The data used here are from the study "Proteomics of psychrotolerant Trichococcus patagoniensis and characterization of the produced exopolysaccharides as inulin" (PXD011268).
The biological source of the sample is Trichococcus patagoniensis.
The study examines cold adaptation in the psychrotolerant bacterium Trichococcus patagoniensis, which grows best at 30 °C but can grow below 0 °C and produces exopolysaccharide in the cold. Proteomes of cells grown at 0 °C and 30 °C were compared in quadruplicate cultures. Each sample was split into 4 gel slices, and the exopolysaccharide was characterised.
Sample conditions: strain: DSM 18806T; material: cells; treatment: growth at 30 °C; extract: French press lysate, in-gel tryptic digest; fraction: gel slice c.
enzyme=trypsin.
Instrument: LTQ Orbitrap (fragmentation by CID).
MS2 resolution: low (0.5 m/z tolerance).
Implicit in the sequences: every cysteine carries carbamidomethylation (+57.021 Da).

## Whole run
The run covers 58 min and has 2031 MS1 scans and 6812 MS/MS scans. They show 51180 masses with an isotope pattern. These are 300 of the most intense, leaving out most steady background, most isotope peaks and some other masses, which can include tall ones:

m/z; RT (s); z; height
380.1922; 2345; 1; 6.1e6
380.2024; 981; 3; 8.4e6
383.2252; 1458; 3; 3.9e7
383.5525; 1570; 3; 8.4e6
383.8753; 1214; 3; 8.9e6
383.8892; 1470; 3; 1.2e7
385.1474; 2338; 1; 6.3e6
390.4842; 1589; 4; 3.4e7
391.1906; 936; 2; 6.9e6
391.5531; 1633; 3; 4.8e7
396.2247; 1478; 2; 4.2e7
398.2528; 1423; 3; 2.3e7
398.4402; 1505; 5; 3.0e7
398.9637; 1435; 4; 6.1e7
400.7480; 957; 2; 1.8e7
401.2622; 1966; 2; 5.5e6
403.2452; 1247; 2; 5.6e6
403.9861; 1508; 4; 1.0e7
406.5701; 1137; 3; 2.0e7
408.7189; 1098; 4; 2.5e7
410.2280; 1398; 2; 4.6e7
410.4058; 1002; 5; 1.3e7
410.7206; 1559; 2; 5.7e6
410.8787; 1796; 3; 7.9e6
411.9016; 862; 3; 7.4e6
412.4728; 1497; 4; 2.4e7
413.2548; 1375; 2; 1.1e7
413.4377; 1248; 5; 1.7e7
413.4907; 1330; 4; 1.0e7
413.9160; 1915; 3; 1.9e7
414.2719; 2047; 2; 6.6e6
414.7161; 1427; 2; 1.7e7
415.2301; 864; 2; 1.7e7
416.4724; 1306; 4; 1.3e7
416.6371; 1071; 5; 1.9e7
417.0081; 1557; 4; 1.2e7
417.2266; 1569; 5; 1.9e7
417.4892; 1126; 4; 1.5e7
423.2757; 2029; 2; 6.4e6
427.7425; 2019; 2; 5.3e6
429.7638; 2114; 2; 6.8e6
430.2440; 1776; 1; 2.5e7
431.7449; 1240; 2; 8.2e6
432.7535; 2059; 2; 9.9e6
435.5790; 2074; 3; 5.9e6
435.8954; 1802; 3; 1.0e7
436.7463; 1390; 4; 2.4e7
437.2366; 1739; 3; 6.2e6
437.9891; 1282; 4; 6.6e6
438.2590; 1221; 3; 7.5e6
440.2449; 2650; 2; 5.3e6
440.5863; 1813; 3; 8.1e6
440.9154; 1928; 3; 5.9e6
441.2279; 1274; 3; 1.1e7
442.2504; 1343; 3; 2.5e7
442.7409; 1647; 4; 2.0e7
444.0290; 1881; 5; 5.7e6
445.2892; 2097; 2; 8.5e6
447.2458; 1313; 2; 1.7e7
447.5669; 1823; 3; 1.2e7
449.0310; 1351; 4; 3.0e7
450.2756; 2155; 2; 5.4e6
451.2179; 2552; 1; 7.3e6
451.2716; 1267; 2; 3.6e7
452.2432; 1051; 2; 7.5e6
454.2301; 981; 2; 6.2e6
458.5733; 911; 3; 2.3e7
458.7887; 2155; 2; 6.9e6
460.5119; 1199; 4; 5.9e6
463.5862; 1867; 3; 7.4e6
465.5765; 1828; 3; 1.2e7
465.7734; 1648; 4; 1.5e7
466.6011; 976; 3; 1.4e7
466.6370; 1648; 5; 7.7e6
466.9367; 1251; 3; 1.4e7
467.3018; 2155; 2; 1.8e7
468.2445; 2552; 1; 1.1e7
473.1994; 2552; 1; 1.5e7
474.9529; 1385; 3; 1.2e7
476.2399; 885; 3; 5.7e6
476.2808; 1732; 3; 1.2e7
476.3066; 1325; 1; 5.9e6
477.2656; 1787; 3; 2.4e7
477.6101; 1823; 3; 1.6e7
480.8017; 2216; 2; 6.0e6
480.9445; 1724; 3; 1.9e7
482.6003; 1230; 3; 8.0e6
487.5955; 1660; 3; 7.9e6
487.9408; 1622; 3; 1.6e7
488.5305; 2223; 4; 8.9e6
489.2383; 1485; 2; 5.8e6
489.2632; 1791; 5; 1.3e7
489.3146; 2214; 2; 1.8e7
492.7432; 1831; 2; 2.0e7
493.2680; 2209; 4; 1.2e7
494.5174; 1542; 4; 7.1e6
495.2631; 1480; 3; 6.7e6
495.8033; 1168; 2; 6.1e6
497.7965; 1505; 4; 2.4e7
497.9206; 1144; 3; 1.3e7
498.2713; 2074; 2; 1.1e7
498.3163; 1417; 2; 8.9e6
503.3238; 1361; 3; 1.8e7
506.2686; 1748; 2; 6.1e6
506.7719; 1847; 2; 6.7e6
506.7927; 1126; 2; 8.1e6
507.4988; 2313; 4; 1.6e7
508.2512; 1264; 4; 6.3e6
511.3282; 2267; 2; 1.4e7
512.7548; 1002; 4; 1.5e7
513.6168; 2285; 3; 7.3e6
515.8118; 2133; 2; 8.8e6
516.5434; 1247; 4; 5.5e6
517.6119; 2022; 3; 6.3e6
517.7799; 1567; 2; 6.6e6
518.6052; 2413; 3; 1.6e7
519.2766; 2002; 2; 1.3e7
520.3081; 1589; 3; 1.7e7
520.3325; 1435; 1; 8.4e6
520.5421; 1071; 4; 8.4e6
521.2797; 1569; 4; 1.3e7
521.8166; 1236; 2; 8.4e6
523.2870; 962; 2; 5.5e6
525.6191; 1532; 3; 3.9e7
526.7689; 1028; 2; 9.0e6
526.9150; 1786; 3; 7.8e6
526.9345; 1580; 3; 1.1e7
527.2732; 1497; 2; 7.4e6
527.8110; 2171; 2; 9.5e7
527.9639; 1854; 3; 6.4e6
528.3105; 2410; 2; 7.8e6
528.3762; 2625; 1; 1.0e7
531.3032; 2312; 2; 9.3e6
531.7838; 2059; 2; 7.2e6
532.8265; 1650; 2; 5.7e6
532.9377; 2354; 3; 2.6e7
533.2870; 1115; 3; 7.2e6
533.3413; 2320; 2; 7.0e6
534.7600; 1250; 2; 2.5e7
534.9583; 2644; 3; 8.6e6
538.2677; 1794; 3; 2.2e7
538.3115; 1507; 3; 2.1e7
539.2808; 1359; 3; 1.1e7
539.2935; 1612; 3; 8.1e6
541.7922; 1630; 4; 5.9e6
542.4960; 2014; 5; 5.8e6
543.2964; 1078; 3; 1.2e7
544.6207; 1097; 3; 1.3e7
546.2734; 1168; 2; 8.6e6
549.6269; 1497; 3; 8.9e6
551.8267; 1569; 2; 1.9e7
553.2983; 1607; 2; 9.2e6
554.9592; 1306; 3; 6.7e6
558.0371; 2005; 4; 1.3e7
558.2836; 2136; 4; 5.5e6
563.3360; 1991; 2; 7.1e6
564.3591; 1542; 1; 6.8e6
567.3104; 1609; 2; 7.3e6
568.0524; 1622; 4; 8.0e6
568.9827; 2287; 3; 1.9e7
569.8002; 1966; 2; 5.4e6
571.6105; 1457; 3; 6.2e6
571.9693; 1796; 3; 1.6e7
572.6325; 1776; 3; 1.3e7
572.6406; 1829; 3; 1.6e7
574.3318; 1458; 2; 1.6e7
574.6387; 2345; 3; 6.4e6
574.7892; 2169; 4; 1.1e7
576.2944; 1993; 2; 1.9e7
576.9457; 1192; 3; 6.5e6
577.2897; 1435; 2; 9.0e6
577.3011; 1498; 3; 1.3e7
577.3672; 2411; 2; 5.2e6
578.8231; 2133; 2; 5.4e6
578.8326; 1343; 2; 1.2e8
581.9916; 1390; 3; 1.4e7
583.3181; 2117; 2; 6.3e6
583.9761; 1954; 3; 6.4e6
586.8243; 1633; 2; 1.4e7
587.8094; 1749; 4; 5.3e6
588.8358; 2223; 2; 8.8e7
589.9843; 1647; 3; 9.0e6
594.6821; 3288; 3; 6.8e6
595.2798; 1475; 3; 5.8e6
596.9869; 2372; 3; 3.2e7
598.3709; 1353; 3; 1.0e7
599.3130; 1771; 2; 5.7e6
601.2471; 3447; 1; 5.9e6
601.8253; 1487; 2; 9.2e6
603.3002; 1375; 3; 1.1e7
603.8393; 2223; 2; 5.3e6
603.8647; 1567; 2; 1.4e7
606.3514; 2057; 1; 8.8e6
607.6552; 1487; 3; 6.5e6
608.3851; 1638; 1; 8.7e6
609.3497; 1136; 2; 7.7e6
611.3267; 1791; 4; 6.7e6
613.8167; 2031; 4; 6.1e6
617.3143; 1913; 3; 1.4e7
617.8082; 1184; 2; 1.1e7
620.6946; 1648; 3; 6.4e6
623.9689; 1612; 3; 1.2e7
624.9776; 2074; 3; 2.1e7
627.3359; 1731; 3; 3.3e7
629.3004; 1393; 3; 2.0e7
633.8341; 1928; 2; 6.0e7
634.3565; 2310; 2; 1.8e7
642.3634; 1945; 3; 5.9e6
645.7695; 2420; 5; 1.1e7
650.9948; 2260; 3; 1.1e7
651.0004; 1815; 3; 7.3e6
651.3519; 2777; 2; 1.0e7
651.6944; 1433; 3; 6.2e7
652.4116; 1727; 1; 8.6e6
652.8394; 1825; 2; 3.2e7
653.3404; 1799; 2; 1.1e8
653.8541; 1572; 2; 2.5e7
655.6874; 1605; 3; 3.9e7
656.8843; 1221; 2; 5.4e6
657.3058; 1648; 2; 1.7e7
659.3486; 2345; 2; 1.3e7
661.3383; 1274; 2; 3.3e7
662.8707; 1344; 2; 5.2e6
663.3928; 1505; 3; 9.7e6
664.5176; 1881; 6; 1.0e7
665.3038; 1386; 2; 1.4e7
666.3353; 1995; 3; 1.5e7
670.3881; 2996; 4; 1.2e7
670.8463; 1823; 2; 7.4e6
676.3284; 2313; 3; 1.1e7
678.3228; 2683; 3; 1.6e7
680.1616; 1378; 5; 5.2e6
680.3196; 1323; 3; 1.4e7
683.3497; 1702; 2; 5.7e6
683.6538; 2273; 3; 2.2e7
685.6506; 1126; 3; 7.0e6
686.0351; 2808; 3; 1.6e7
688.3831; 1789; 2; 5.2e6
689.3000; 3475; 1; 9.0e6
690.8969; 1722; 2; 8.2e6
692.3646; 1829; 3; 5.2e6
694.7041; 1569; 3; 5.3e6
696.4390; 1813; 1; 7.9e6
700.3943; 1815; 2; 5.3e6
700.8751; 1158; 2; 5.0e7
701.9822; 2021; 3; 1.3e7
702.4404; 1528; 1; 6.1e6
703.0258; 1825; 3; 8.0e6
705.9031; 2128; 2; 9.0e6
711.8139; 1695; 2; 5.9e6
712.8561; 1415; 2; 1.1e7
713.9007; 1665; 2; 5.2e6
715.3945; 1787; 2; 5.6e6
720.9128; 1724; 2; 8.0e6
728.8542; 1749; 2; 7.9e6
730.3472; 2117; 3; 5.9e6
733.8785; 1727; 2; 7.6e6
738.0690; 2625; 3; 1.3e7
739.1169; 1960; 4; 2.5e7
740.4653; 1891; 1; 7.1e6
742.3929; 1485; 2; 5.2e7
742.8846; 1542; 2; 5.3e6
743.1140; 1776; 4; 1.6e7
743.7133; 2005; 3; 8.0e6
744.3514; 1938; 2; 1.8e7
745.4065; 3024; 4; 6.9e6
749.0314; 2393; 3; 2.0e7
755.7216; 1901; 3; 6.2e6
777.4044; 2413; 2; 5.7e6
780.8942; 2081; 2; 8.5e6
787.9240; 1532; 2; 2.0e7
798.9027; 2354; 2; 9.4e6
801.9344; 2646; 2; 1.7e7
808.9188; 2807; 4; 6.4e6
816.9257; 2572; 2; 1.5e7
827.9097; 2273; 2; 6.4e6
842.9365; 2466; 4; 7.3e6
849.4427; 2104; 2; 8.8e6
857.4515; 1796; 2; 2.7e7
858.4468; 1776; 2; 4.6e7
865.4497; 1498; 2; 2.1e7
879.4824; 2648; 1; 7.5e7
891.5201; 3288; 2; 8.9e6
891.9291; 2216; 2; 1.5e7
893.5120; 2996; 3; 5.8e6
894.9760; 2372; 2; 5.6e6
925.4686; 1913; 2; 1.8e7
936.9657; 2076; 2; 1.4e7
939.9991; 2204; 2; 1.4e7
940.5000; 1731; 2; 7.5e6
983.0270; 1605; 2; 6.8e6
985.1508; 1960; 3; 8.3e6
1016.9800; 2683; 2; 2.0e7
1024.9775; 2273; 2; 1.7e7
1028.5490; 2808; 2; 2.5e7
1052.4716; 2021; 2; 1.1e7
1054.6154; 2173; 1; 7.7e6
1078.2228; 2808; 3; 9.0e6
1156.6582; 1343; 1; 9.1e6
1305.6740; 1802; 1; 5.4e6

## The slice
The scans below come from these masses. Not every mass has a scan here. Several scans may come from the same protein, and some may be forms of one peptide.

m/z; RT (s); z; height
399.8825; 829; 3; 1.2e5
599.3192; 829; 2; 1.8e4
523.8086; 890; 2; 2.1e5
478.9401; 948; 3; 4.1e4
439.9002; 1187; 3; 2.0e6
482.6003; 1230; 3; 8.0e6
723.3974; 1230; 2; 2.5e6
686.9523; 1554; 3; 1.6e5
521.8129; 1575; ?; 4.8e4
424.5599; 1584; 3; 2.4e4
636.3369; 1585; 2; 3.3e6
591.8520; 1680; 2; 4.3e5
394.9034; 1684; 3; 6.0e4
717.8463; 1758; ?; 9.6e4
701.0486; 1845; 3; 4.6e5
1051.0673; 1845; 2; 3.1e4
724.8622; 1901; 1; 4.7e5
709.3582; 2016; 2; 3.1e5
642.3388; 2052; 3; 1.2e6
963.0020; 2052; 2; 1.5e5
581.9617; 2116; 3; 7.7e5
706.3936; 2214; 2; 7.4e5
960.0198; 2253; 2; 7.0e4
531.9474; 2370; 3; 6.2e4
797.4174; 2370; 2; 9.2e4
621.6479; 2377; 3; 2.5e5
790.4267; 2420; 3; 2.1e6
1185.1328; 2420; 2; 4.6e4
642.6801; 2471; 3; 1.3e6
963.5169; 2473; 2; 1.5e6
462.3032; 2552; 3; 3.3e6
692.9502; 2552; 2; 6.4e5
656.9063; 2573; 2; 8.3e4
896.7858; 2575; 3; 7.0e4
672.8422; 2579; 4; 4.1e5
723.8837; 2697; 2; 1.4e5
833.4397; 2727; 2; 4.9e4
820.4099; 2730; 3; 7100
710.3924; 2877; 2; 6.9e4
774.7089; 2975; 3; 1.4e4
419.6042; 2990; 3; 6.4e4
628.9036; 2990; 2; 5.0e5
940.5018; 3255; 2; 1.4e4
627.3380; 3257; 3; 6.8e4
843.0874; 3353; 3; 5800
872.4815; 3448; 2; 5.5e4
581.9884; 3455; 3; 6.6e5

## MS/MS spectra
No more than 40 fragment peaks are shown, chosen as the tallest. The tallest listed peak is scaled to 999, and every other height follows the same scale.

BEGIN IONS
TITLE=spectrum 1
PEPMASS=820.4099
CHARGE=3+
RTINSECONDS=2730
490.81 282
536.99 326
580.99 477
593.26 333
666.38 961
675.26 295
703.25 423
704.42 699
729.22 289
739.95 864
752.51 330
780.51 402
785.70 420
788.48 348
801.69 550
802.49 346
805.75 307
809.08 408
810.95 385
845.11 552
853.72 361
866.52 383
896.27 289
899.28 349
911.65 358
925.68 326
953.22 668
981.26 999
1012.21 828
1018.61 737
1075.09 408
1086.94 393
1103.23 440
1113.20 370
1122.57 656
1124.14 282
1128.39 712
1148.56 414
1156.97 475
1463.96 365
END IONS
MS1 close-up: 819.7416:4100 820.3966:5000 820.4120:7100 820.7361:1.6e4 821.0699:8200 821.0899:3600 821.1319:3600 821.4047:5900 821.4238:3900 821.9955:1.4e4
Marked peaks:
  536.99 y4
  866.52 y7 +LSE
  981.26 y8 +D
  490.81 y8^2
  1128.39 y9 +F
  752.51 y13^2
  809.08 y15^2 +GG
  1075.09 y20^2
  899.28 b9
  580.99 b12^2 +GFG
  739.95 b15^2 +GNF
  853.72 b17^2 +DL
  1018.61 b20^2 +SEL
  1156.97 b22^2 +NY
  666.38 b14^2 or y5
  1103.23 y21^2 or b11
Best hit: RPGVFGEVGGFGGNFDLSELNYK [firm, 99%]

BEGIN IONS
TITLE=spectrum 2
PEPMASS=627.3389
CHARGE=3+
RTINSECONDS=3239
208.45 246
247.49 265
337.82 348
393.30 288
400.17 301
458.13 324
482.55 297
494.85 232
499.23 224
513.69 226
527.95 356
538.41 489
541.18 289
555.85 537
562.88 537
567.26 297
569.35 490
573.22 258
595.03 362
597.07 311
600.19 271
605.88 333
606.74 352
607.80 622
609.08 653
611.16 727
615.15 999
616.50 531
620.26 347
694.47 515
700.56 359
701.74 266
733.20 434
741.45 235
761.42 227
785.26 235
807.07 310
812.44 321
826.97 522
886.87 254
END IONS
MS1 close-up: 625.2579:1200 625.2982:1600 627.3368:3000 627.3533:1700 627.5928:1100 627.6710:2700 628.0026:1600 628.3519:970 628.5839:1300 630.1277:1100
Marked peaks:
  620.26 y6
  733.20 y7 +I
  562.88 y10^2 +LYD
  611.16 y11^2 +P
Best hit: LTSIMLPLYDIGAVAM(+15.99)R [good, 90%]

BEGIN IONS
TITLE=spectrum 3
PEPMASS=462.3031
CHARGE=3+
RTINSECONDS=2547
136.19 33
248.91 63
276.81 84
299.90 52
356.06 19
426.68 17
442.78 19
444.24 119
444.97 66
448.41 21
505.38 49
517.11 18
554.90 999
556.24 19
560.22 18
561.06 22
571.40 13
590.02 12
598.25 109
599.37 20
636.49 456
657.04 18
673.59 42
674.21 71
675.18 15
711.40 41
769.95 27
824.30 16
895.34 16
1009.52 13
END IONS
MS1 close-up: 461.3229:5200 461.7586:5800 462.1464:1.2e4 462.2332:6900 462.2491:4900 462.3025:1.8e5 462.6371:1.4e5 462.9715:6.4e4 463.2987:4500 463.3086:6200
Marked peaks:
  598.25 y5
  299.90 y5^2
  711.40 y6 +L
  448.41 y8^2 +AL
  1009.52 y9 +N
  505.38 y9^2
  554.90 y10^2 +V
  636.49 y11^2 +Y
  276.81 b2 +IY
  561.06 b5 +VNA
  674.21 b6 +L
  248.91 a2
  599.37 y5 M+1
  675.18 b6 M+1
Best hit: IYVNALLPLIKK [firm, 99%]

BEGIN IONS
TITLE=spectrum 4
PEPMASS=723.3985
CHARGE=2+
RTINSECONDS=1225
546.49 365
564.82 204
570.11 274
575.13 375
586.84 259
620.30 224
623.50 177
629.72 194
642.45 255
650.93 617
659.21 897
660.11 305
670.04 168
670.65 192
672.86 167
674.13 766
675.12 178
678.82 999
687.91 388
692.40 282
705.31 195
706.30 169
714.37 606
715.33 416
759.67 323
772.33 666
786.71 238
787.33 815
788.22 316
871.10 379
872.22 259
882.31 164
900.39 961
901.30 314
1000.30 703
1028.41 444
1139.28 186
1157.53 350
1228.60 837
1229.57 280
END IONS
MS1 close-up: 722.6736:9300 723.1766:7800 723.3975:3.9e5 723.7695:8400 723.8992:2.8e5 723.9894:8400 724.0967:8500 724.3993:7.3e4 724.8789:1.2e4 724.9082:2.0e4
Marked peaks:
  659.21 y6
  772.33 y7 +I
  1000.30 y9 +EV
  564.82 y10^2 +K
  629.72 y11^2 +E
  672.86 y12^2 +S
  575.13 b5
  674.13 b6 +V
  787.33 b7 +I
  900.39 b8 +L
  1028.41 b9 +K
  1157.53 b10 +E
  1228.60 b11 +A
  678.82 b12^2 +Q
  620.30 y11-H2O^2
  882.31 b8-H2O
  714.37 precursor-H2O^2
  660.11 y6 M+1
  675.12 b6 M+1
  788.22 b7 M+1
  901.30 b8 M+1
  1229.57 b11 M+1
Best hit: TSEKEVILKEAQA [firm, 99%]

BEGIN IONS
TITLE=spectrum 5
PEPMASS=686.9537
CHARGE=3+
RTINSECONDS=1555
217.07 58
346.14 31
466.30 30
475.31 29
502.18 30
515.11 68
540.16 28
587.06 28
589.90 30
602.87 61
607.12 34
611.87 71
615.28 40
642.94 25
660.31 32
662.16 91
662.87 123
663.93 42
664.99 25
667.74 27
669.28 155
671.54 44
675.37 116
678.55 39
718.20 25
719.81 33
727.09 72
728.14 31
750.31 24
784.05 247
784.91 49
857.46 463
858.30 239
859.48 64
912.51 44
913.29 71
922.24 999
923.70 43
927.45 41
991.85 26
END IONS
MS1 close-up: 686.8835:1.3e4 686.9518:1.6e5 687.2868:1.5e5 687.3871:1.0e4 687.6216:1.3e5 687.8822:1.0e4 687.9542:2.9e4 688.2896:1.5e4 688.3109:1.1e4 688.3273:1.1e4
Marked peaks:
  611.87 y10^2
  662.16 y11^2 +T
  727.09 y12^2 +E
  784.05 y13^2 +N
  922.24 y15^2 +EF
  217.07 b2 +SE
  607.12 b5 +EFN
  857.46 y14^2 or b14^2
Best hit: SEEFNETYEGFENHNGR [good, 90%]

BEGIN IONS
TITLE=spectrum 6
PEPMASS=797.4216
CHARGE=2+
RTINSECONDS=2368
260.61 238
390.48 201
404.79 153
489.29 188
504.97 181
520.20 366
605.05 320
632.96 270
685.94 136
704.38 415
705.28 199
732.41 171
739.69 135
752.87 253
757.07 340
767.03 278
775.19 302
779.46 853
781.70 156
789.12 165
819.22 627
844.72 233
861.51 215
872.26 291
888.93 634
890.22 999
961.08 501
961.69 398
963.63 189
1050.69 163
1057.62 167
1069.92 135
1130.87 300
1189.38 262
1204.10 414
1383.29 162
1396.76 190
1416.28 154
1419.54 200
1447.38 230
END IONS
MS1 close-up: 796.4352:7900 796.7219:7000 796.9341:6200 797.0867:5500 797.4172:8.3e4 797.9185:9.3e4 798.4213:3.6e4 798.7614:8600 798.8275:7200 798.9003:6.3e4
Marked peaks:
  819.22 y8
  890.22 y9 +A
  961.08 y10 +A
  1189.38 y12 +DI
  404.79 b4
  520.20 b5 +D
  632.96 b6 +I
  704.38 b7 +A
  775.19 b8 +A
  1447.38 b15
  752.87 y15-H2O^2
  757.07 b8-H2O
  605.05 a6
  1419.54 a15
  872.26 b9-NH3 or y9-H2O
Best hit: ASFVDIAANPAFSGVK [firm, 99%]

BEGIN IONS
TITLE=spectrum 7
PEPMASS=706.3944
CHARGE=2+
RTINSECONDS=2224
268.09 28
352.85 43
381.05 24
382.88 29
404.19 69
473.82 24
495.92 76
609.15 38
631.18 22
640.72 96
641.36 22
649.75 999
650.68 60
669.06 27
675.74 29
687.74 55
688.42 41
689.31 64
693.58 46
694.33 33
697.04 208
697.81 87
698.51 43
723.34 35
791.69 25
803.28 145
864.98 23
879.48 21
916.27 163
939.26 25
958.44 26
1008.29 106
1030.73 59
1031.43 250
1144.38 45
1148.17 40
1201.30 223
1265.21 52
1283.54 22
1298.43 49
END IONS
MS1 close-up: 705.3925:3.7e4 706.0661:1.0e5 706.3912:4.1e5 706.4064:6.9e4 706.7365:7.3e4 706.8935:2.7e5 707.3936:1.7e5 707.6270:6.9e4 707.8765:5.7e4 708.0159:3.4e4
Marked peaks: nothing assigned
Best hit: unassigned

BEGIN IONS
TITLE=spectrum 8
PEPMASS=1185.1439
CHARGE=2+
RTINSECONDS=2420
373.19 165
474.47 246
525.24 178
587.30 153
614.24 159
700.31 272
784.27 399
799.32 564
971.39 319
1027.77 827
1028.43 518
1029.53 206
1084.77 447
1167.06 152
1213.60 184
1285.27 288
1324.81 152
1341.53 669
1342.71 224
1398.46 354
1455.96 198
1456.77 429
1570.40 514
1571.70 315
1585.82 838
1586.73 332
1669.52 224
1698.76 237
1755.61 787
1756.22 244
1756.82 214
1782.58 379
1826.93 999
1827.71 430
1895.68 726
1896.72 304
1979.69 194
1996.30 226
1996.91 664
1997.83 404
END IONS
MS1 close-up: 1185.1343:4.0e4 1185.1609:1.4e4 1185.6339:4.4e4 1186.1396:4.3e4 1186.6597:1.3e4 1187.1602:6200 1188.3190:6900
Marked peaks:
  373.19 y3 +PTR
  587.30 y5 +LT
  700.31 y6 +L
  799.32 y7 +V
  971.39 y9 +GD
  1213.60 y11 +EL
  1341.53 y12 +Q
  1456.77 y13 +D
  1585.82 y14 +E
  1698.76 y15 +I
  1755.61 y16 +G
  1826.93 y17 +A
  1027.77 y19^2 +KV
  614.24 b6
  784.27 b8 +GI
  1028.43 b10 +ED
  1285.27 b12 +QE
  1398.46 b13 +L
  1570.40 b15 +GD
  1669.52 b16 +V
  1782.58 b17 +L
  1895.68 b18 +L
  1996.91 b19 +T
  525.24 b5-H2O
  1979.69 b19-NH3
  1084.77 y10 or y20^2
  1029.53 b10 M+1
  1342.71 y12 M+1
  1586.73 y14 M+1
  1896.72 b18 M+1
  1997.83 b19 M+1
Best hit: LSDKVAGIEDQELGDVLLTPTR [firm, 99%]

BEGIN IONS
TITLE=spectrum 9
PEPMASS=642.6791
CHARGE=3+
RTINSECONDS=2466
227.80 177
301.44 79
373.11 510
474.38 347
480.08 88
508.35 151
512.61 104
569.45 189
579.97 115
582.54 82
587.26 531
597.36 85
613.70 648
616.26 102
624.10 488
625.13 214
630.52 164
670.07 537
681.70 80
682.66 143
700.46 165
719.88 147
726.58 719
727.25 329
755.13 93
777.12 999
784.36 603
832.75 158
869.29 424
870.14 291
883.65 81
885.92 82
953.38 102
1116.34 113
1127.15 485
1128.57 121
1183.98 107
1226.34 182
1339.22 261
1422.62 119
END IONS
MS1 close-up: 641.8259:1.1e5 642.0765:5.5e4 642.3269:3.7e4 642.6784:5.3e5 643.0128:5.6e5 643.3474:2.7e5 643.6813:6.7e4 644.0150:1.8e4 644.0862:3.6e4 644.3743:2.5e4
Compared with scan 8, this peptide measures about 443.26 Da lighter. Shared peaks include that scan's y3, y5 and y6. Moved by the same mass: that scan's b15 to 1127.15 (b11 here), b16 to 1226.34 (b12 here).
Marked peaks:
  373.11 y3 +PTR
  474.38 y4 +T
  587.26 y5 +L
  700.46 y6 +L
  227.80 b3 +VAG
  1127.15 b11
  1226.34 b12 +V
  613.70 b12^2
  670.07 b13^2 +L
  726.58 b14^2 +L
  777.12 b15^2 +T
  953.38 y9-H2O
  719.88 y13-H2O^2
  784.36 y14-H2O^2
  869.29 y16-H2O^2
Best hit: VAGIEDQELGDVLLTPTR [good, 90%]

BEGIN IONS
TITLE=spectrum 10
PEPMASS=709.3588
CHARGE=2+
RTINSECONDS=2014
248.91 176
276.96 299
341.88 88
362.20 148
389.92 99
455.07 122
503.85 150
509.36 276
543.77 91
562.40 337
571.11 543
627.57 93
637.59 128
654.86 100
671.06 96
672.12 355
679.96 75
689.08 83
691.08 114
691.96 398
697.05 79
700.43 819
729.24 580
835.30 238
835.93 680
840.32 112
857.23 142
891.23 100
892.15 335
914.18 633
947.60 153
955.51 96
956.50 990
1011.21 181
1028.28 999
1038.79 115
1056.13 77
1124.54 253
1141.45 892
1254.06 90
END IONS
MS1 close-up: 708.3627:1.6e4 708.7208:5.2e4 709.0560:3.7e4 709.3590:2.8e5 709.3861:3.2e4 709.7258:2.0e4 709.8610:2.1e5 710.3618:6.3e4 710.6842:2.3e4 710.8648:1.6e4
Marked peaks:
  672.12 y5
  729.24 y6 +G
  857.23 y7 +Q
  914.18 y8 +G
  1028.28 y9 +N
  1141.45 y10 +L
  571.11 y10^2
  627.57 y11^2 +L
  276.96 b2 +YL
  389.92 b3 +L
  689.08 b6 +NGQ
  1056.13 b9 +GYF
  840.32 y7-NH3
  1011.21 y9-NH3
  671.06 b6-H2O
  891.23 b8-H2O
  248.91 a2
  362.20 y3 or a3
  700.43 precursor-H2O^2
Best hit: YLLNGQGYFNTK [firm, 99%]

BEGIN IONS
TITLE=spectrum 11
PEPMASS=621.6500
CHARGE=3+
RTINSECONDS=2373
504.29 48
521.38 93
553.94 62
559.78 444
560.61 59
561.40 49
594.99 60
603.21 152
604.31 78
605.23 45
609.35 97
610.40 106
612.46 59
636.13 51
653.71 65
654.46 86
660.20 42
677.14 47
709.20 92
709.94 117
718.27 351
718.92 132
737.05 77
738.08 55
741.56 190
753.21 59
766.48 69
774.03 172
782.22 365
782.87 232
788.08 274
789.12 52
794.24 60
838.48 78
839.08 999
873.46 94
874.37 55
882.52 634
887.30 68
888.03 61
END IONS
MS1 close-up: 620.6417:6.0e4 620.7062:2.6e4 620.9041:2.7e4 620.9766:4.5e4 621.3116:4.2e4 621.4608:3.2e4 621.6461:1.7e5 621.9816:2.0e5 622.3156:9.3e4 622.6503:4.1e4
Marked peaks:
  521.38 y4
  610.40 y10^2
  718.27 y12^2 +ES
  782.22 y13^2 +Q
  839.08 y14^2 +L
  559.78 y14^3
  882.52 y15^2 +S
  873.46 y15-H2O^2
Best hit: VSLQESVLHYADLTCK [firm, 99%]

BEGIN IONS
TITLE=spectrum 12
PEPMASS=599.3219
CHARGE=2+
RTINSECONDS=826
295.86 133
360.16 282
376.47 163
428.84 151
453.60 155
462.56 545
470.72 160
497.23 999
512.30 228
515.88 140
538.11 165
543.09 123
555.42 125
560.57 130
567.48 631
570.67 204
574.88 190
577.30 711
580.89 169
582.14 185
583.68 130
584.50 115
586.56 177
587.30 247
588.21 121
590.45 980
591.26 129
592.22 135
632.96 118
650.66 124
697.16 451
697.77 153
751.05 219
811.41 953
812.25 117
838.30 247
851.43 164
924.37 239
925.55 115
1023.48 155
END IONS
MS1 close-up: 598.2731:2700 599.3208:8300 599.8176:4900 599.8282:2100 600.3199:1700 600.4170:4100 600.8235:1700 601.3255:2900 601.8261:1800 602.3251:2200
Marked peaks:
  360.16 y3 +NAR
  497.23 y4 +H
  697.16 y6 +TV
  811.41 y7 +N
  924.37 y8 +I
  462.56 y8^2
  838.30 b8
  512.30 y9^2 or b10^2
  1023.48 y9 or b10
  590.45 precursor-H2O^2
  812.25 y7 M+1
  925.55 y8 M+1
Best hit: SSVINTVHNAR [firm, 99%]

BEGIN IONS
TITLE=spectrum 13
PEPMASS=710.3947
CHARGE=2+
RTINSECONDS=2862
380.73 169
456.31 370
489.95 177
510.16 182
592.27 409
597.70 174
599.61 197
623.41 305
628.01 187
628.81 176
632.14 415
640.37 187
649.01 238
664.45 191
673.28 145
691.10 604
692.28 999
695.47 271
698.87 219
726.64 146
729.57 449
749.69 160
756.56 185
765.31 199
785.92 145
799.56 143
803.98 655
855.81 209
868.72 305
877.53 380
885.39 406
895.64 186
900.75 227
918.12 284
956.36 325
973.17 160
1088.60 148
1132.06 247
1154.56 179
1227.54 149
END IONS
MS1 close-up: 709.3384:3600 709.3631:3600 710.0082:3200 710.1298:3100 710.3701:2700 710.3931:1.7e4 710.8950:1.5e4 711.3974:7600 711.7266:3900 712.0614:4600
Marked peaks:
  729.57 y6
  885.39 y8 +GV
  956.36 y9 +A
  632.14 y11^2 +FC
  592.27 b6
  691.10 b7 +V
  803.98 b8 +I
  918.12 b9 +N
  1227.54 b12-H2O
Best hit: GVFCAGVINTLLR [firm, 99%]

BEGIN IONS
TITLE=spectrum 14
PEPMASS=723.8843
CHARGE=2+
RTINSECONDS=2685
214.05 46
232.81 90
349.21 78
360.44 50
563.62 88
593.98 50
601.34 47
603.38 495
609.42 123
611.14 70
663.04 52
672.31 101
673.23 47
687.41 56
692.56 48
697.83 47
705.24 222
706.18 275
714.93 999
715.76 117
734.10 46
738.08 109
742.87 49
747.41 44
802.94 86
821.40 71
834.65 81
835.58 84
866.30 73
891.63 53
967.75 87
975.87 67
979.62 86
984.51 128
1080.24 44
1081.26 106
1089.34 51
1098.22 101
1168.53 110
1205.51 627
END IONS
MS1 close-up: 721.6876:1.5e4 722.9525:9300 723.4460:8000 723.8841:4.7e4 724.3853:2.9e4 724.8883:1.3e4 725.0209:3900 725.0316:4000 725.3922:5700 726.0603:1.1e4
Marked peaks:
  349.21 y3 +SSR
  609.42 y5 +FL
  738.08 y6 +E
  866.30 y7 +Q
  979.62 y8 +L
  1205.51 y10 +PE
  603.38 y10^2
  821.40 b7-NH3
  1081.26 b9-NH3
  1168.53 b10-NH3
  214.05 a2
  714.93 precursor-H2O^2
Best hit: QLPELQEFLSSR [firm, 99%]

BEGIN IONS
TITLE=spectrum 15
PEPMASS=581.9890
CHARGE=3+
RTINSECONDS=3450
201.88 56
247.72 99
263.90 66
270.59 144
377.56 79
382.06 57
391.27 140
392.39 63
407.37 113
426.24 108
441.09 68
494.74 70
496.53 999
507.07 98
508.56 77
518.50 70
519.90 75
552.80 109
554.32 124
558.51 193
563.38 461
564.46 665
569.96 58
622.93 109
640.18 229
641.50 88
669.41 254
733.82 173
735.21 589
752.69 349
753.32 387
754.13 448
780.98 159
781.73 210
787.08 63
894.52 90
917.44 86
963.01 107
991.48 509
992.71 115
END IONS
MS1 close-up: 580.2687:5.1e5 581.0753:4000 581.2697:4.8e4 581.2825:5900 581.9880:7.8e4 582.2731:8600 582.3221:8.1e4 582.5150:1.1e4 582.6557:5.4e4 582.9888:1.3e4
Marked peaks:
  407.37 y3 +MEK
  391.27 y6^2 +FQV
  894.52 y7 +I
  991.48 y8 +P
  496.53 y8^2
  552.80 y9^2 +L
  640.18 b6
  753.32 b7 +L
  669.41 b12^2
  735.21 b13^2 +M
  426.24 b4-H2O or b8^2
Best hit: LGSWPVLPIFQVMEK [good, 90%]

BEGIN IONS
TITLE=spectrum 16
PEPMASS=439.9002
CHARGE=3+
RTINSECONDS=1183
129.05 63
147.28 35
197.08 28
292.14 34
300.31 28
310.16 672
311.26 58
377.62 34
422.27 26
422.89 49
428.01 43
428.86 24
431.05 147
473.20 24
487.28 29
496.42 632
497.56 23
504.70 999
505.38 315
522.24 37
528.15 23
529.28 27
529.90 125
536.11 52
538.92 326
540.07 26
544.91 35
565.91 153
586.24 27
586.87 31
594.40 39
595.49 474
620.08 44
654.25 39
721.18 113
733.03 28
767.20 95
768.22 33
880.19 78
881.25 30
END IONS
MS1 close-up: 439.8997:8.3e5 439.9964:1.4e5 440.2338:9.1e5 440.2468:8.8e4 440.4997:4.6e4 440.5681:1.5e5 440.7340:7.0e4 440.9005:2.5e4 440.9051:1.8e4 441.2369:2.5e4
Marked peaks:
  147.28 y1 +K
  310.16 y2 +Y
  654.25 y5 +DND
  538.92 y8^2 +FFK
  595.49 y9^2 +I
  504.70 b8^2
  129.05 y1-H2O
  292.14 y2-H2O
  522.24 y4-NH3
  529.90 y8-H2O^2
Best hit: KIFFKDNDYK [firm, 99%]

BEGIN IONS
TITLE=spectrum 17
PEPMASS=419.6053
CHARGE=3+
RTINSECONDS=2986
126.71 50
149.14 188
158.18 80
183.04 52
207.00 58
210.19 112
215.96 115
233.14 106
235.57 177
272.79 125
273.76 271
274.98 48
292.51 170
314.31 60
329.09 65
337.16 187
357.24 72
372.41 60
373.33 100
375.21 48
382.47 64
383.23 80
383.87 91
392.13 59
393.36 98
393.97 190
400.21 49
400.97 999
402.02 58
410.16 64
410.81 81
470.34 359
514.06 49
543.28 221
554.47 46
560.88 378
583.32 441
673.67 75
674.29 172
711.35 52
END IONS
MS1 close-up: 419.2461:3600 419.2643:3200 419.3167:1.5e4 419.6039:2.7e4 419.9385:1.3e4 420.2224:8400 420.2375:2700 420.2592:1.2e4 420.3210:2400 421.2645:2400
Relative to scan 3, the neutral mass is about 128.09 Da lighter. The peaks in common include that scan's b6. Moved by the same mass, divided by the ion's charge: scan 3's y5 to 470.34 (y4 here), y5^2 to 235.57 (y4^2 here), y6 to 583.32 (y5 here).
Marked peaks:
  373.33 y3 +LIK
  470.34 y4 +P
  235.57 y4^2
  583.32 y5 +L
  292.51 y5^2
  674.29 b6
  393.97 b7^2 +L
  543.28 b5-H2O
Best hit: IYVNALLPLIK [firm, 99%]

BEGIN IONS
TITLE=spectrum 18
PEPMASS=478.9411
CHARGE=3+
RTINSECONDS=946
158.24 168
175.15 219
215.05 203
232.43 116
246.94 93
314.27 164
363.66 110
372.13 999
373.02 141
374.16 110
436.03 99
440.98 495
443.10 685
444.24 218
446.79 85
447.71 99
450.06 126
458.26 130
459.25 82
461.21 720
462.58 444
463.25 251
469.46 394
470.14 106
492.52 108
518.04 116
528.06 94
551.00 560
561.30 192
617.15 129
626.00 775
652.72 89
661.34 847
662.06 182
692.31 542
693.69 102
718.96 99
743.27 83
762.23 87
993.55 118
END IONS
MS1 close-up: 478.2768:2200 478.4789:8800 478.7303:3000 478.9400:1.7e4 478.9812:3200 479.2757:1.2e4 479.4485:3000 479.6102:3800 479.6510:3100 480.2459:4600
Marked peaks:
  175.15 y1 +R
  743.27 y6
  372.13 y6^2
  440.98 y7^2 +H
  993.55 y8 +L
  561.30 y9^2 +K
  626.00 y10^2 +E
  661.34 y11^2 +A
  314.27 b3 +IAE
  692.31 b6 +KLH
Best hit: IAEKLHPQEITR [firm, 99%]

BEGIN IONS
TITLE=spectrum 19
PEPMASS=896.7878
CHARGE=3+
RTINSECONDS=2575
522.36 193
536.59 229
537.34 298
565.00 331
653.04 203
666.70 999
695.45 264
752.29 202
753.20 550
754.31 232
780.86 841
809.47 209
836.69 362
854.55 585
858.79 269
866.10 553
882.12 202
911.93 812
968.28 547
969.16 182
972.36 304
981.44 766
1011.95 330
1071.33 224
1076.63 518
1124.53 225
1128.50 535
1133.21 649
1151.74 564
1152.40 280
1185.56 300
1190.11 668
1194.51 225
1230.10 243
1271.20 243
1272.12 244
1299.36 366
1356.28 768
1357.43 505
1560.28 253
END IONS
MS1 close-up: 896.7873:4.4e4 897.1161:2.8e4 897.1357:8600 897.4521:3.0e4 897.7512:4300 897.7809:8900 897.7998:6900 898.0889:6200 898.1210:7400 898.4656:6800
Relative to scan 1, the neutral mass is about 229.13 Da heavier. Shared peaks include that scan's y4, y7, y8, y13^2 and y15^2. Shifted by that mass, divided by the ion's charge: that scan's b12^2 to 695.45 (b14^2 here), b15^2 to 854.55 (b17^2 here), b17^2 to 968.28 (b19^2 here), b20^2 to 1133.21 (b22^2 here).
Marked peaks:
  537.34 y4
  753.20 y6 +SE
  866.10 y7 +L
  981.44 y8 +D
  1299.36 y11 +GNF
  752.29 y13^2 +FG
  809.47 y15^2 +GG
  858.79 y16^2 +V
  1151.74 y22^2
  1230.10 y23^2 +R
  972.36 b9
  1071.33 b10 +V
  536.59 b10^2
  1185.56 b12 +GG
  666.70 b13^2 +F
  695.45 b14^2 +G
  854.55 b17^2 +GNF
  911.93 b18^2 +D
  968.28 b19^2 +L
  1011.95 b20^2 +S
  1076.63 b21^2 +E
  1133.21 b22^2 +L
  1190.11 b23^2 +N
  1272.12 b24^2 +Y
  565.00 b11^2 or y9^2
  780.86 y14^2 or b16^2
  1124.53 b22-NH3^2 or b22-H2O^2
  1128.50 y9 or b11
  754.31 y6 M+1
Best hit: TKRPGVFGEVGGFGGNFDLSELNYK [firm, 99%]

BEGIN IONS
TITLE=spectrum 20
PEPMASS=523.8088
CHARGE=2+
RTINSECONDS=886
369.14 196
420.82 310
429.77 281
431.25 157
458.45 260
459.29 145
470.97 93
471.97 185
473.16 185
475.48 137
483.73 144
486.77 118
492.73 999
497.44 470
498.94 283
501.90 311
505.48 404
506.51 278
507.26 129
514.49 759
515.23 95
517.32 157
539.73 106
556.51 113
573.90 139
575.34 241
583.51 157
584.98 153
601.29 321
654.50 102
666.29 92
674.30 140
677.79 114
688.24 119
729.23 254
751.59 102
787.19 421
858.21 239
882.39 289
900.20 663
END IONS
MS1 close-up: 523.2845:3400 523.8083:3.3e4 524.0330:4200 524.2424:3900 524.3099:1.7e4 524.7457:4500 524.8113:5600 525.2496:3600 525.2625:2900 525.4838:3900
Against scan 4, the neutral mass is about 399.18 Da lighter. The peaks in common include that scan's b6, b7 and b8. Shifted by that mass, divided by the ion's charge: that scan's y9 to 601.29 (y5 here), y11^2 to 429.77 (y7^2 here), y12^2 to 473.16 (y8^2 here).
Marked peaks:
  471.97 y4
  601.29 y5 +E
  729.23 y6 +K
  858.21 y7 +E
  429.77 y7^2
  473.16 y8^2 +S
  674.30 b6
  787.19 b7 +I
  900.20 b8 +L
  514.49 precursor-H2O^2
Best hit: TSEKEVILK [firm, 99%]

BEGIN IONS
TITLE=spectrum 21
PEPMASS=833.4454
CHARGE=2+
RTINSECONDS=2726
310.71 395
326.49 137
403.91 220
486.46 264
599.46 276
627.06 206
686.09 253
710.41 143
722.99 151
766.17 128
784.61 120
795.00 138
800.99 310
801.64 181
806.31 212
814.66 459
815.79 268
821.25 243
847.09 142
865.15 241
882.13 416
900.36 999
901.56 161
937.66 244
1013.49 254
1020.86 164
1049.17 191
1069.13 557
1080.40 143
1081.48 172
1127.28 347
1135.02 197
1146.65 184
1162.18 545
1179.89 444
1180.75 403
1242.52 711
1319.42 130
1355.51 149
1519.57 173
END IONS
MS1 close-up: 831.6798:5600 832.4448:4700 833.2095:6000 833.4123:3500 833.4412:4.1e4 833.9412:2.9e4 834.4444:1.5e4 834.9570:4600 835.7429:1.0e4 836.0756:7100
Marked peaks:
  599.46 y5
  686.09 y6 +S
  800.99 y7 +D
  900.36 y8 +V
  1013.49 y9 +I
  1127.28 y11 +GG
  1242.52 y12 +D
  1355.51 y13 +L
  766.17 b7
  865.15 b8 +V
  1519.57 b14
  901.56 y8 M+1
Best hit: FYLDGGIVDSLPIEK [firm, 99%]

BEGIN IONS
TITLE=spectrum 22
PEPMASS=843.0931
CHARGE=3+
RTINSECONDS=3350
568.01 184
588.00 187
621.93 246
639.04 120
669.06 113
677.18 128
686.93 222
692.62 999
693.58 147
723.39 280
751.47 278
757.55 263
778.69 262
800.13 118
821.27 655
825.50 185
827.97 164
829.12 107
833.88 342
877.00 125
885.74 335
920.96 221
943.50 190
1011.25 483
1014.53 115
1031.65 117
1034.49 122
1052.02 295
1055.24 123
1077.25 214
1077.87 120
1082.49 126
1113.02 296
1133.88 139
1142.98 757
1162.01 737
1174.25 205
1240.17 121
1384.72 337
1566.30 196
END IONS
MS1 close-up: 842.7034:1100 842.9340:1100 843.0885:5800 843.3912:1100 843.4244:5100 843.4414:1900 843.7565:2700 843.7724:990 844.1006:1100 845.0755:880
Marked peaks:
  1011.25 y9
  1174.25 y10 +Y
  1384.72 y12 +PL
  692.62 y12^2
  757.55 y13^2 +E
  821.27 y15^2 +GA
  885.74 y16^2 +Q
  920.96 y17^2 +A
  588.00 b5
  686.93 b6 +V
  1240.17 b12
  677.18 b13^2 +L
  1113.02 b20^2
  669.06 b6-H2O
  1077.25 b19^2 or y20^2
Best hit: CVNDVVAQGAEPLYFLDYVAVGK [firm, 99%]

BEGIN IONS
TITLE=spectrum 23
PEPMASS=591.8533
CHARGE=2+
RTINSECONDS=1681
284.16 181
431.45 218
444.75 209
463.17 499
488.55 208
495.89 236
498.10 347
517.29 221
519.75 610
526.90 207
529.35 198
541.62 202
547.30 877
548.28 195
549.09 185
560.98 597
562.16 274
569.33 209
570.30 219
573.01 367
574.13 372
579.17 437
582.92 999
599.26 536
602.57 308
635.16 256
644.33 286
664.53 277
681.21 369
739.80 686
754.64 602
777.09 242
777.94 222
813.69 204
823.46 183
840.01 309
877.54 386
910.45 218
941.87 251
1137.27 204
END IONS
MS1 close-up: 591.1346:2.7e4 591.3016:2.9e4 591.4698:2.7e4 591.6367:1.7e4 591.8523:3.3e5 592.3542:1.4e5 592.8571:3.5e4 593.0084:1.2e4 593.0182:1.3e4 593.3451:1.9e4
Marked peaks:
  431.45 y4
  644.33 y7 +GGV
  823.46 b9
  570.30 y6-NH3
  582.92 precursor-H2O^2
Best hit: QLLLAGGVAANR [good, 90%]

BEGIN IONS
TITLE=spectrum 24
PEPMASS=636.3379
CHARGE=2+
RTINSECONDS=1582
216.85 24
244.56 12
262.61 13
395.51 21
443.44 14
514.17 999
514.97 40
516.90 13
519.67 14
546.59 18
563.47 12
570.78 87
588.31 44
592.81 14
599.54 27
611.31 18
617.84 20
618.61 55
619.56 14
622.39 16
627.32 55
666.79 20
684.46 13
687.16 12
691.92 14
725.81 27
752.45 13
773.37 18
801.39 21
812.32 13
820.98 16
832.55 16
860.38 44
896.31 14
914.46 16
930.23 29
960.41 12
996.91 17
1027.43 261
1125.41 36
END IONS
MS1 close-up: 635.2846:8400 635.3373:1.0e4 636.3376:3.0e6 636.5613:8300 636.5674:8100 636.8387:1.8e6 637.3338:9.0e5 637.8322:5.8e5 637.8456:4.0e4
Marked peaks:
  588.31 y5
  801.39 y7 +NV
  930.23 y8 +E
  1027.43 y9 +P
  514.17 y9^2
  570.78 y10^2 +L
  1125.41 b10
  216.85 a2
  627.32 precursor-H2O^2
Best hit: MLPENVQAEIK [firm, 99%]

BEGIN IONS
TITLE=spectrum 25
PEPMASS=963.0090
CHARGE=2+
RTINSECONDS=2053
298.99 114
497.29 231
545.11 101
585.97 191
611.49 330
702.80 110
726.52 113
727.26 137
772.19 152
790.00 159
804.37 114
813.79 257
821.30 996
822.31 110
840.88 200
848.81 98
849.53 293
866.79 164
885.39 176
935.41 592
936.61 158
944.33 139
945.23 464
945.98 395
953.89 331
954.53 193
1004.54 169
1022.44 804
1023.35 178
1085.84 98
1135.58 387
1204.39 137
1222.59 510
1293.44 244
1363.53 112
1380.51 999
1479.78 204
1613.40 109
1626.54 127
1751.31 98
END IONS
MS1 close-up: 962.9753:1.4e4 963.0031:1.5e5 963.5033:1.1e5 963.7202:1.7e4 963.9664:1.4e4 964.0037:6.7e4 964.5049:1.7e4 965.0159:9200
Marked peaks:
  497.29 y4
  821.30 y7 +PIN
  935.41 y8 +N
  1022.44 y9 +S
  1135.58 y10 +L
  1222.59 y11 +S
  1293.44 y12 +A
  1380.51 y13 +S
  1479.78 y14 +V
  1626.54 y15 +F
  813.79 y15^2
  849.53 y16^2 +A
  298.99 b3 +NIA
  545.11 b5 +FV
  804.37 y7-NH3
  1004.54 y9-H2O
  1363.53 y13-NH3
  772.19 b8-H2O
  885.39 b9-H2O
  611.49 y5 or y11^2
  953.89 precursor-H2O^2
  822.31 y7 M+1
  936.61 y8 M+1
  1023.35 y9 M+1
Best hit: NIAFVSASLSNPINGQHR [firm, 99%]

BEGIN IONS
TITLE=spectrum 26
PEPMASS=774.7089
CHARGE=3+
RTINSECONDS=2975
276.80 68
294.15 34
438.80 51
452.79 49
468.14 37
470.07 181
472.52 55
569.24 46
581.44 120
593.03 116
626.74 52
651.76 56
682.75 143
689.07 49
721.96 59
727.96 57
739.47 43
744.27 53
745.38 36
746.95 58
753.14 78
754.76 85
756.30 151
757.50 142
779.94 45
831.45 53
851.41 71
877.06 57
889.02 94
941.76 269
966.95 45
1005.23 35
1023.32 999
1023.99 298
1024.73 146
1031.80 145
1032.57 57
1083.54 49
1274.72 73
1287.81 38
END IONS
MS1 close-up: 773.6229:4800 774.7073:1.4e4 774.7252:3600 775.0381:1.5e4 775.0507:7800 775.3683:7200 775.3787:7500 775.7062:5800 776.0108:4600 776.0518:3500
Marked peaks:
  294.15 y2 +FK
  1024.73 y8
  626.74 y10^2 +DI
  727.96 y12^2 +TT
  941.76 y16^2
  1023.32 y17^2 +Y
  682.75 y17^3
  593.03 b10^2
  831.45 b14-H2O^2
Best hit: YIYEDAITTDIPFHFDSFK [good, 90%]

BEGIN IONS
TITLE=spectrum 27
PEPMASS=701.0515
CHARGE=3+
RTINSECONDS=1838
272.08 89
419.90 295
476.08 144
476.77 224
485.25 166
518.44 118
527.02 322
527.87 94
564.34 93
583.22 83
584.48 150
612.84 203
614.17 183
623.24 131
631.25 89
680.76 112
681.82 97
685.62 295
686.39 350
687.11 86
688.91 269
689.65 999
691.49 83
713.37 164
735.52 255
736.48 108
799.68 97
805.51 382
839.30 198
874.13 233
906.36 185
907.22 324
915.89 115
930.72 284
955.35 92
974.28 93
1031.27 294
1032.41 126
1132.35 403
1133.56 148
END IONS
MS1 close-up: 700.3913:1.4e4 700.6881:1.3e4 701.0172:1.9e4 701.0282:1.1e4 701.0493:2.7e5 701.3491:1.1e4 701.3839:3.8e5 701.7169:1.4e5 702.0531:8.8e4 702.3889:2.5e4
Marked peaks:
  272.08 y2 +PR
  614.17 y5 +ENV
  713.37 y6 +V
  974.28 y9 +GGF
  1031.27 y10 +G
  1132.35 y11 +T
  623.24 y12^2 +I
  518.44 y15^3 +VAH
  805.51 y16^2 +G
  874.13 y17^2 +H
  930.72 y18^2 +L
  564.34 b11^2
  915.89 b18^2
  631.25 b6-NH3
  839.30 b8-NH3
  735.52 b15-H2O^2
  906.36 b18-H2O^2
  1032.41 y10 M+1
Best hit: QLLHGVAHITGGGFVENVPR [firm, 99%]

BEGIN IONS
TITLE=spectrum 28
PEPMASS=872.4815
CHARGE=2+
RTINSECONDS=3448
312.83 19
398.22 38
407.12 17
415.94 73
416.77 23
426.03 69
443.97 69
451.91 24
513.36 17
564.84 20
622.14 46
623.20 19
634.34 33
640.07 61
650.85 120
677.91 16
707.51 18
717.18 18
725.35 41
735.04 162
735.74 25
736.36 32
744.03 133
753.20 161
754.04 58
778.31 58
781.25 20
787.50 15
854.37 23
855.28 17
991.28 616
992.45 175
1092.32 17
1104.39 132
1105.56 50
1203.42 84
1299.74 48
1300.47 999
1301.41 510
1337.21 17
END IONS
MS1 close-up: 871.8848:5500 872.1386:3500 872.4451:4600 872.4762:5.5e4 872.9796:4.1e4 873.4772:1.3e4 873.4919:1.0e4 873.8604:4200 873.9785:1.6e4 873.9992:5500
Same neutral mass as scan 15, at another charge and at about the same time. Recurring here: scan 15's b6, b7 and y8.
Marked peaks:
  781.25 y6
  991.28 y8 +PI
  1104.39 y9 +L
  1203.42 y10 +V
  1300.47 y11 +P
  650.85 y11^2
  744.03 y12^2 +W
  443.97 b4
  640.07 b6 +PV
  753.20 b7 +L
  778.31 y13-H2O^2
  426.03 b4-H2O
  622.14 b6-H2O
  415.94 a4
  623.20 b6-H2O M+1
  754.04 b7 M+1
  992.45 y8 M+1
  1105.56 y9 M+1
  1301.41 y11 M+1
Best hit: LGSWPVLPIFQVMEK [firm, 99%]

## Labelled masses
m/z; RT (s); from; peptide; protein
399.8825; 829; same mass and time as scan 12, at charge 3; SSVINTVHNAR; tsaD
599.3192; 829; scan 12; SSVINTVHNAR; tsaD
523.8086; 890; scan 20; TSEKEVILK; purM
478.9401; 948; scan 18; IAEKLHPQEITR; DNA polymerase III delta prime subunit (A0A2T5IFR9)
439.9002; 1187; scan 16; KIFFKDNDYK; purM
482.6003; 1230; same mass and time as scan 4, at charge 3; TSEKEVILKEAQA; purM
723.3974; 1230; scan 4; TSEKEVILKEAQA; purM
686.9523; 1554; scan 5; SEEFNETYEGFENHNGR; gatD
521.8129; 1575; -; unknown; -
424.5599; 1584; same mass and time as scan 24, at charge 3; MLPENVQAEIK; purM
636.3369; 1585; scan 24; MLPENVQAEIK; purM
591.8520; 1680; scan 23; QLLLAGGVAANR; tsaD
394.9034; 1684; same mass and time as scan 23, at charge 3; QLLLAGGVAANR; tsaD
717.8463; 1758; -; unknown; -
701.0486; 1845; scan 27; QLLHGVAHITGGGFVENVPR; purM
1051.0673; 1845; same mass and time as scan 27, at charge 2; QLLHGVAHITGGGFVENVPR; purM
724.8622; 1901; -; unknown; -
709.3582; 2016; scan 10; YLLNGQGYFNTK; Putative patatin/cPLA2 family phospholipase (A0A2T5IKX4)
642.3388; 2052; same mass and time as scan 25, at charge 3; NIAFVSASLSNPINGQHR; Catabolite control protein A (A0A2T5IKK2)
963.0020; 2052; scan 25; NIAFVSASLSNPINGQHR; Catabolite control protein A (A0A2T5IKK2)
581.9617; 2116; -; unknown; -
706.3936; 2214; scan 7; unknown; -
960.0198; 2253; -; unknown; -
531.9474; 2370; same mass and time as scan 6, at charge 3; ASFVDIAANPAFSGVK; Putative patatin/cPLA2 family phospholipase (A0A2T5IKX4)
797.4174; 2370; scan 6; ASFVDIAANPAFSGVK; Putative patatin/cPLA2 family phospholipase (A0A2T5IKX4)
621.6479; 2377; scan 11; VSLQESVLHYADLTCK; pyrF
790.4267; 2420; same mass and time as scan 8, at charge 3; LSDKVAGIEDQELGDVLLTPTR; purM
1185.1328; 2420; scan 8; LSDKVAGIEDQELGDVLLTPTR; purM
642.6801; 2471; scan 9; VAGIEDQELGDVLLTPTR; purM
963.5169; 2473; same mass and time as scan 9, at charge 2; VAGIEDQELGDVLLTPTR; purM
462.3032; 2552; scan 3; IYVNALLPLIKK; purM
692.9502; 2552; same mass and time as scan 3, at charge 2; IYVNALLPLIKK; purM
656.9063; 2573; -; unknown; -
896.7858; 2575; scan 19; TKRPGVFGEVGGFGGNFDLSELNYK; purM
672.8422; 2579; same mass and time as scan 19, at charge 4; TKRPGVFGEVGGFGGNFDLSELNYK; purM
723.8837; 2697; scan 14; QLPELQEFLSSR; Putative patatin/cPLA2 family phospholipase (A0A2T5IKX4)
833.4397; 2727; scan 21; FYLDGGIVDSLPIEK; Putative patatin/cPLA2 family phospholipase (A0A2T5IKX4)
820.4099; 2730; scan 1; RPGVFGEVGGFGGNFDLSELNYK; purM
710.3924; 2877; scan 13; GVFCAGVINTLLR; Putative patatin/cPLA2 family phospholipase (A0A2T5IKX4)
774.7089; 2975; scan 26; YIYEDAITTDIPFHFDSFK; Putative patatin/cPLA2 family phospholipase (A0A2T5IKX4)
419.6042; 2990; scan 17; IYVNALLPLIK; purM
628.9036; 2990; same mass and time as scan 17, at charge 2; IYVNALLPLIK; purM
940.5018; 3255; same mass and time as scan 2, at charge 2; LTSIMLPLYDIGAVAM(+15.99)R; Catabolite control protein A (A0A2T5IKK2)
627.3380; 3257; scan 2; LTSIMLPLYDIGAVAM(+15.99)R; Catabolite control protein A (A0A2T5IKK2)
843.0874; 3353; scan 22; CVNDVVAQGAEPLYFLDYVAVGK; purM
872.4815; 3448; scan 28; LGSWPVLPIFQVMEK; purM
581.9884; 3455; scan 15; LGSWPVLPIFQVMEK; purM

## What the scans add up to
- Scans 1, 3, 4, 8, 9, 15, 16, 17, 19, 20, 22, 24, 27 and 28: 13 peptides of Phosphoribosylformylglycinamidine cyclo-ligase (purM, A0A2T5IIF6). These scans cover residues 29-53, 88-110, 196-285 and 337-349 of its 349 residues.
- Scans 2 and 25: 2 peptides of Catabolite control protein A (C8U37_109115, A0A2T5IKK2). These scans cover residues 182-199 and 288-304 of its 336 residues.
- Scans 6, 10, 13, 14, 21 and 26: 6 peptides of Putative patatin/cPLA2 family phospholipase (C8U37_10845, A0A2T5IKX4). These scans cover residues 19-31, 62-108, 163-177 and 278-289 of its 289 residues.
- Scans 12 and 23: 2 peptides of tRNA N6-adenosine threonylcarbamoyltransferase (tsaD, A0A2T5I981). These scans cover residues 219-229 and 267-278 of its 340 residues.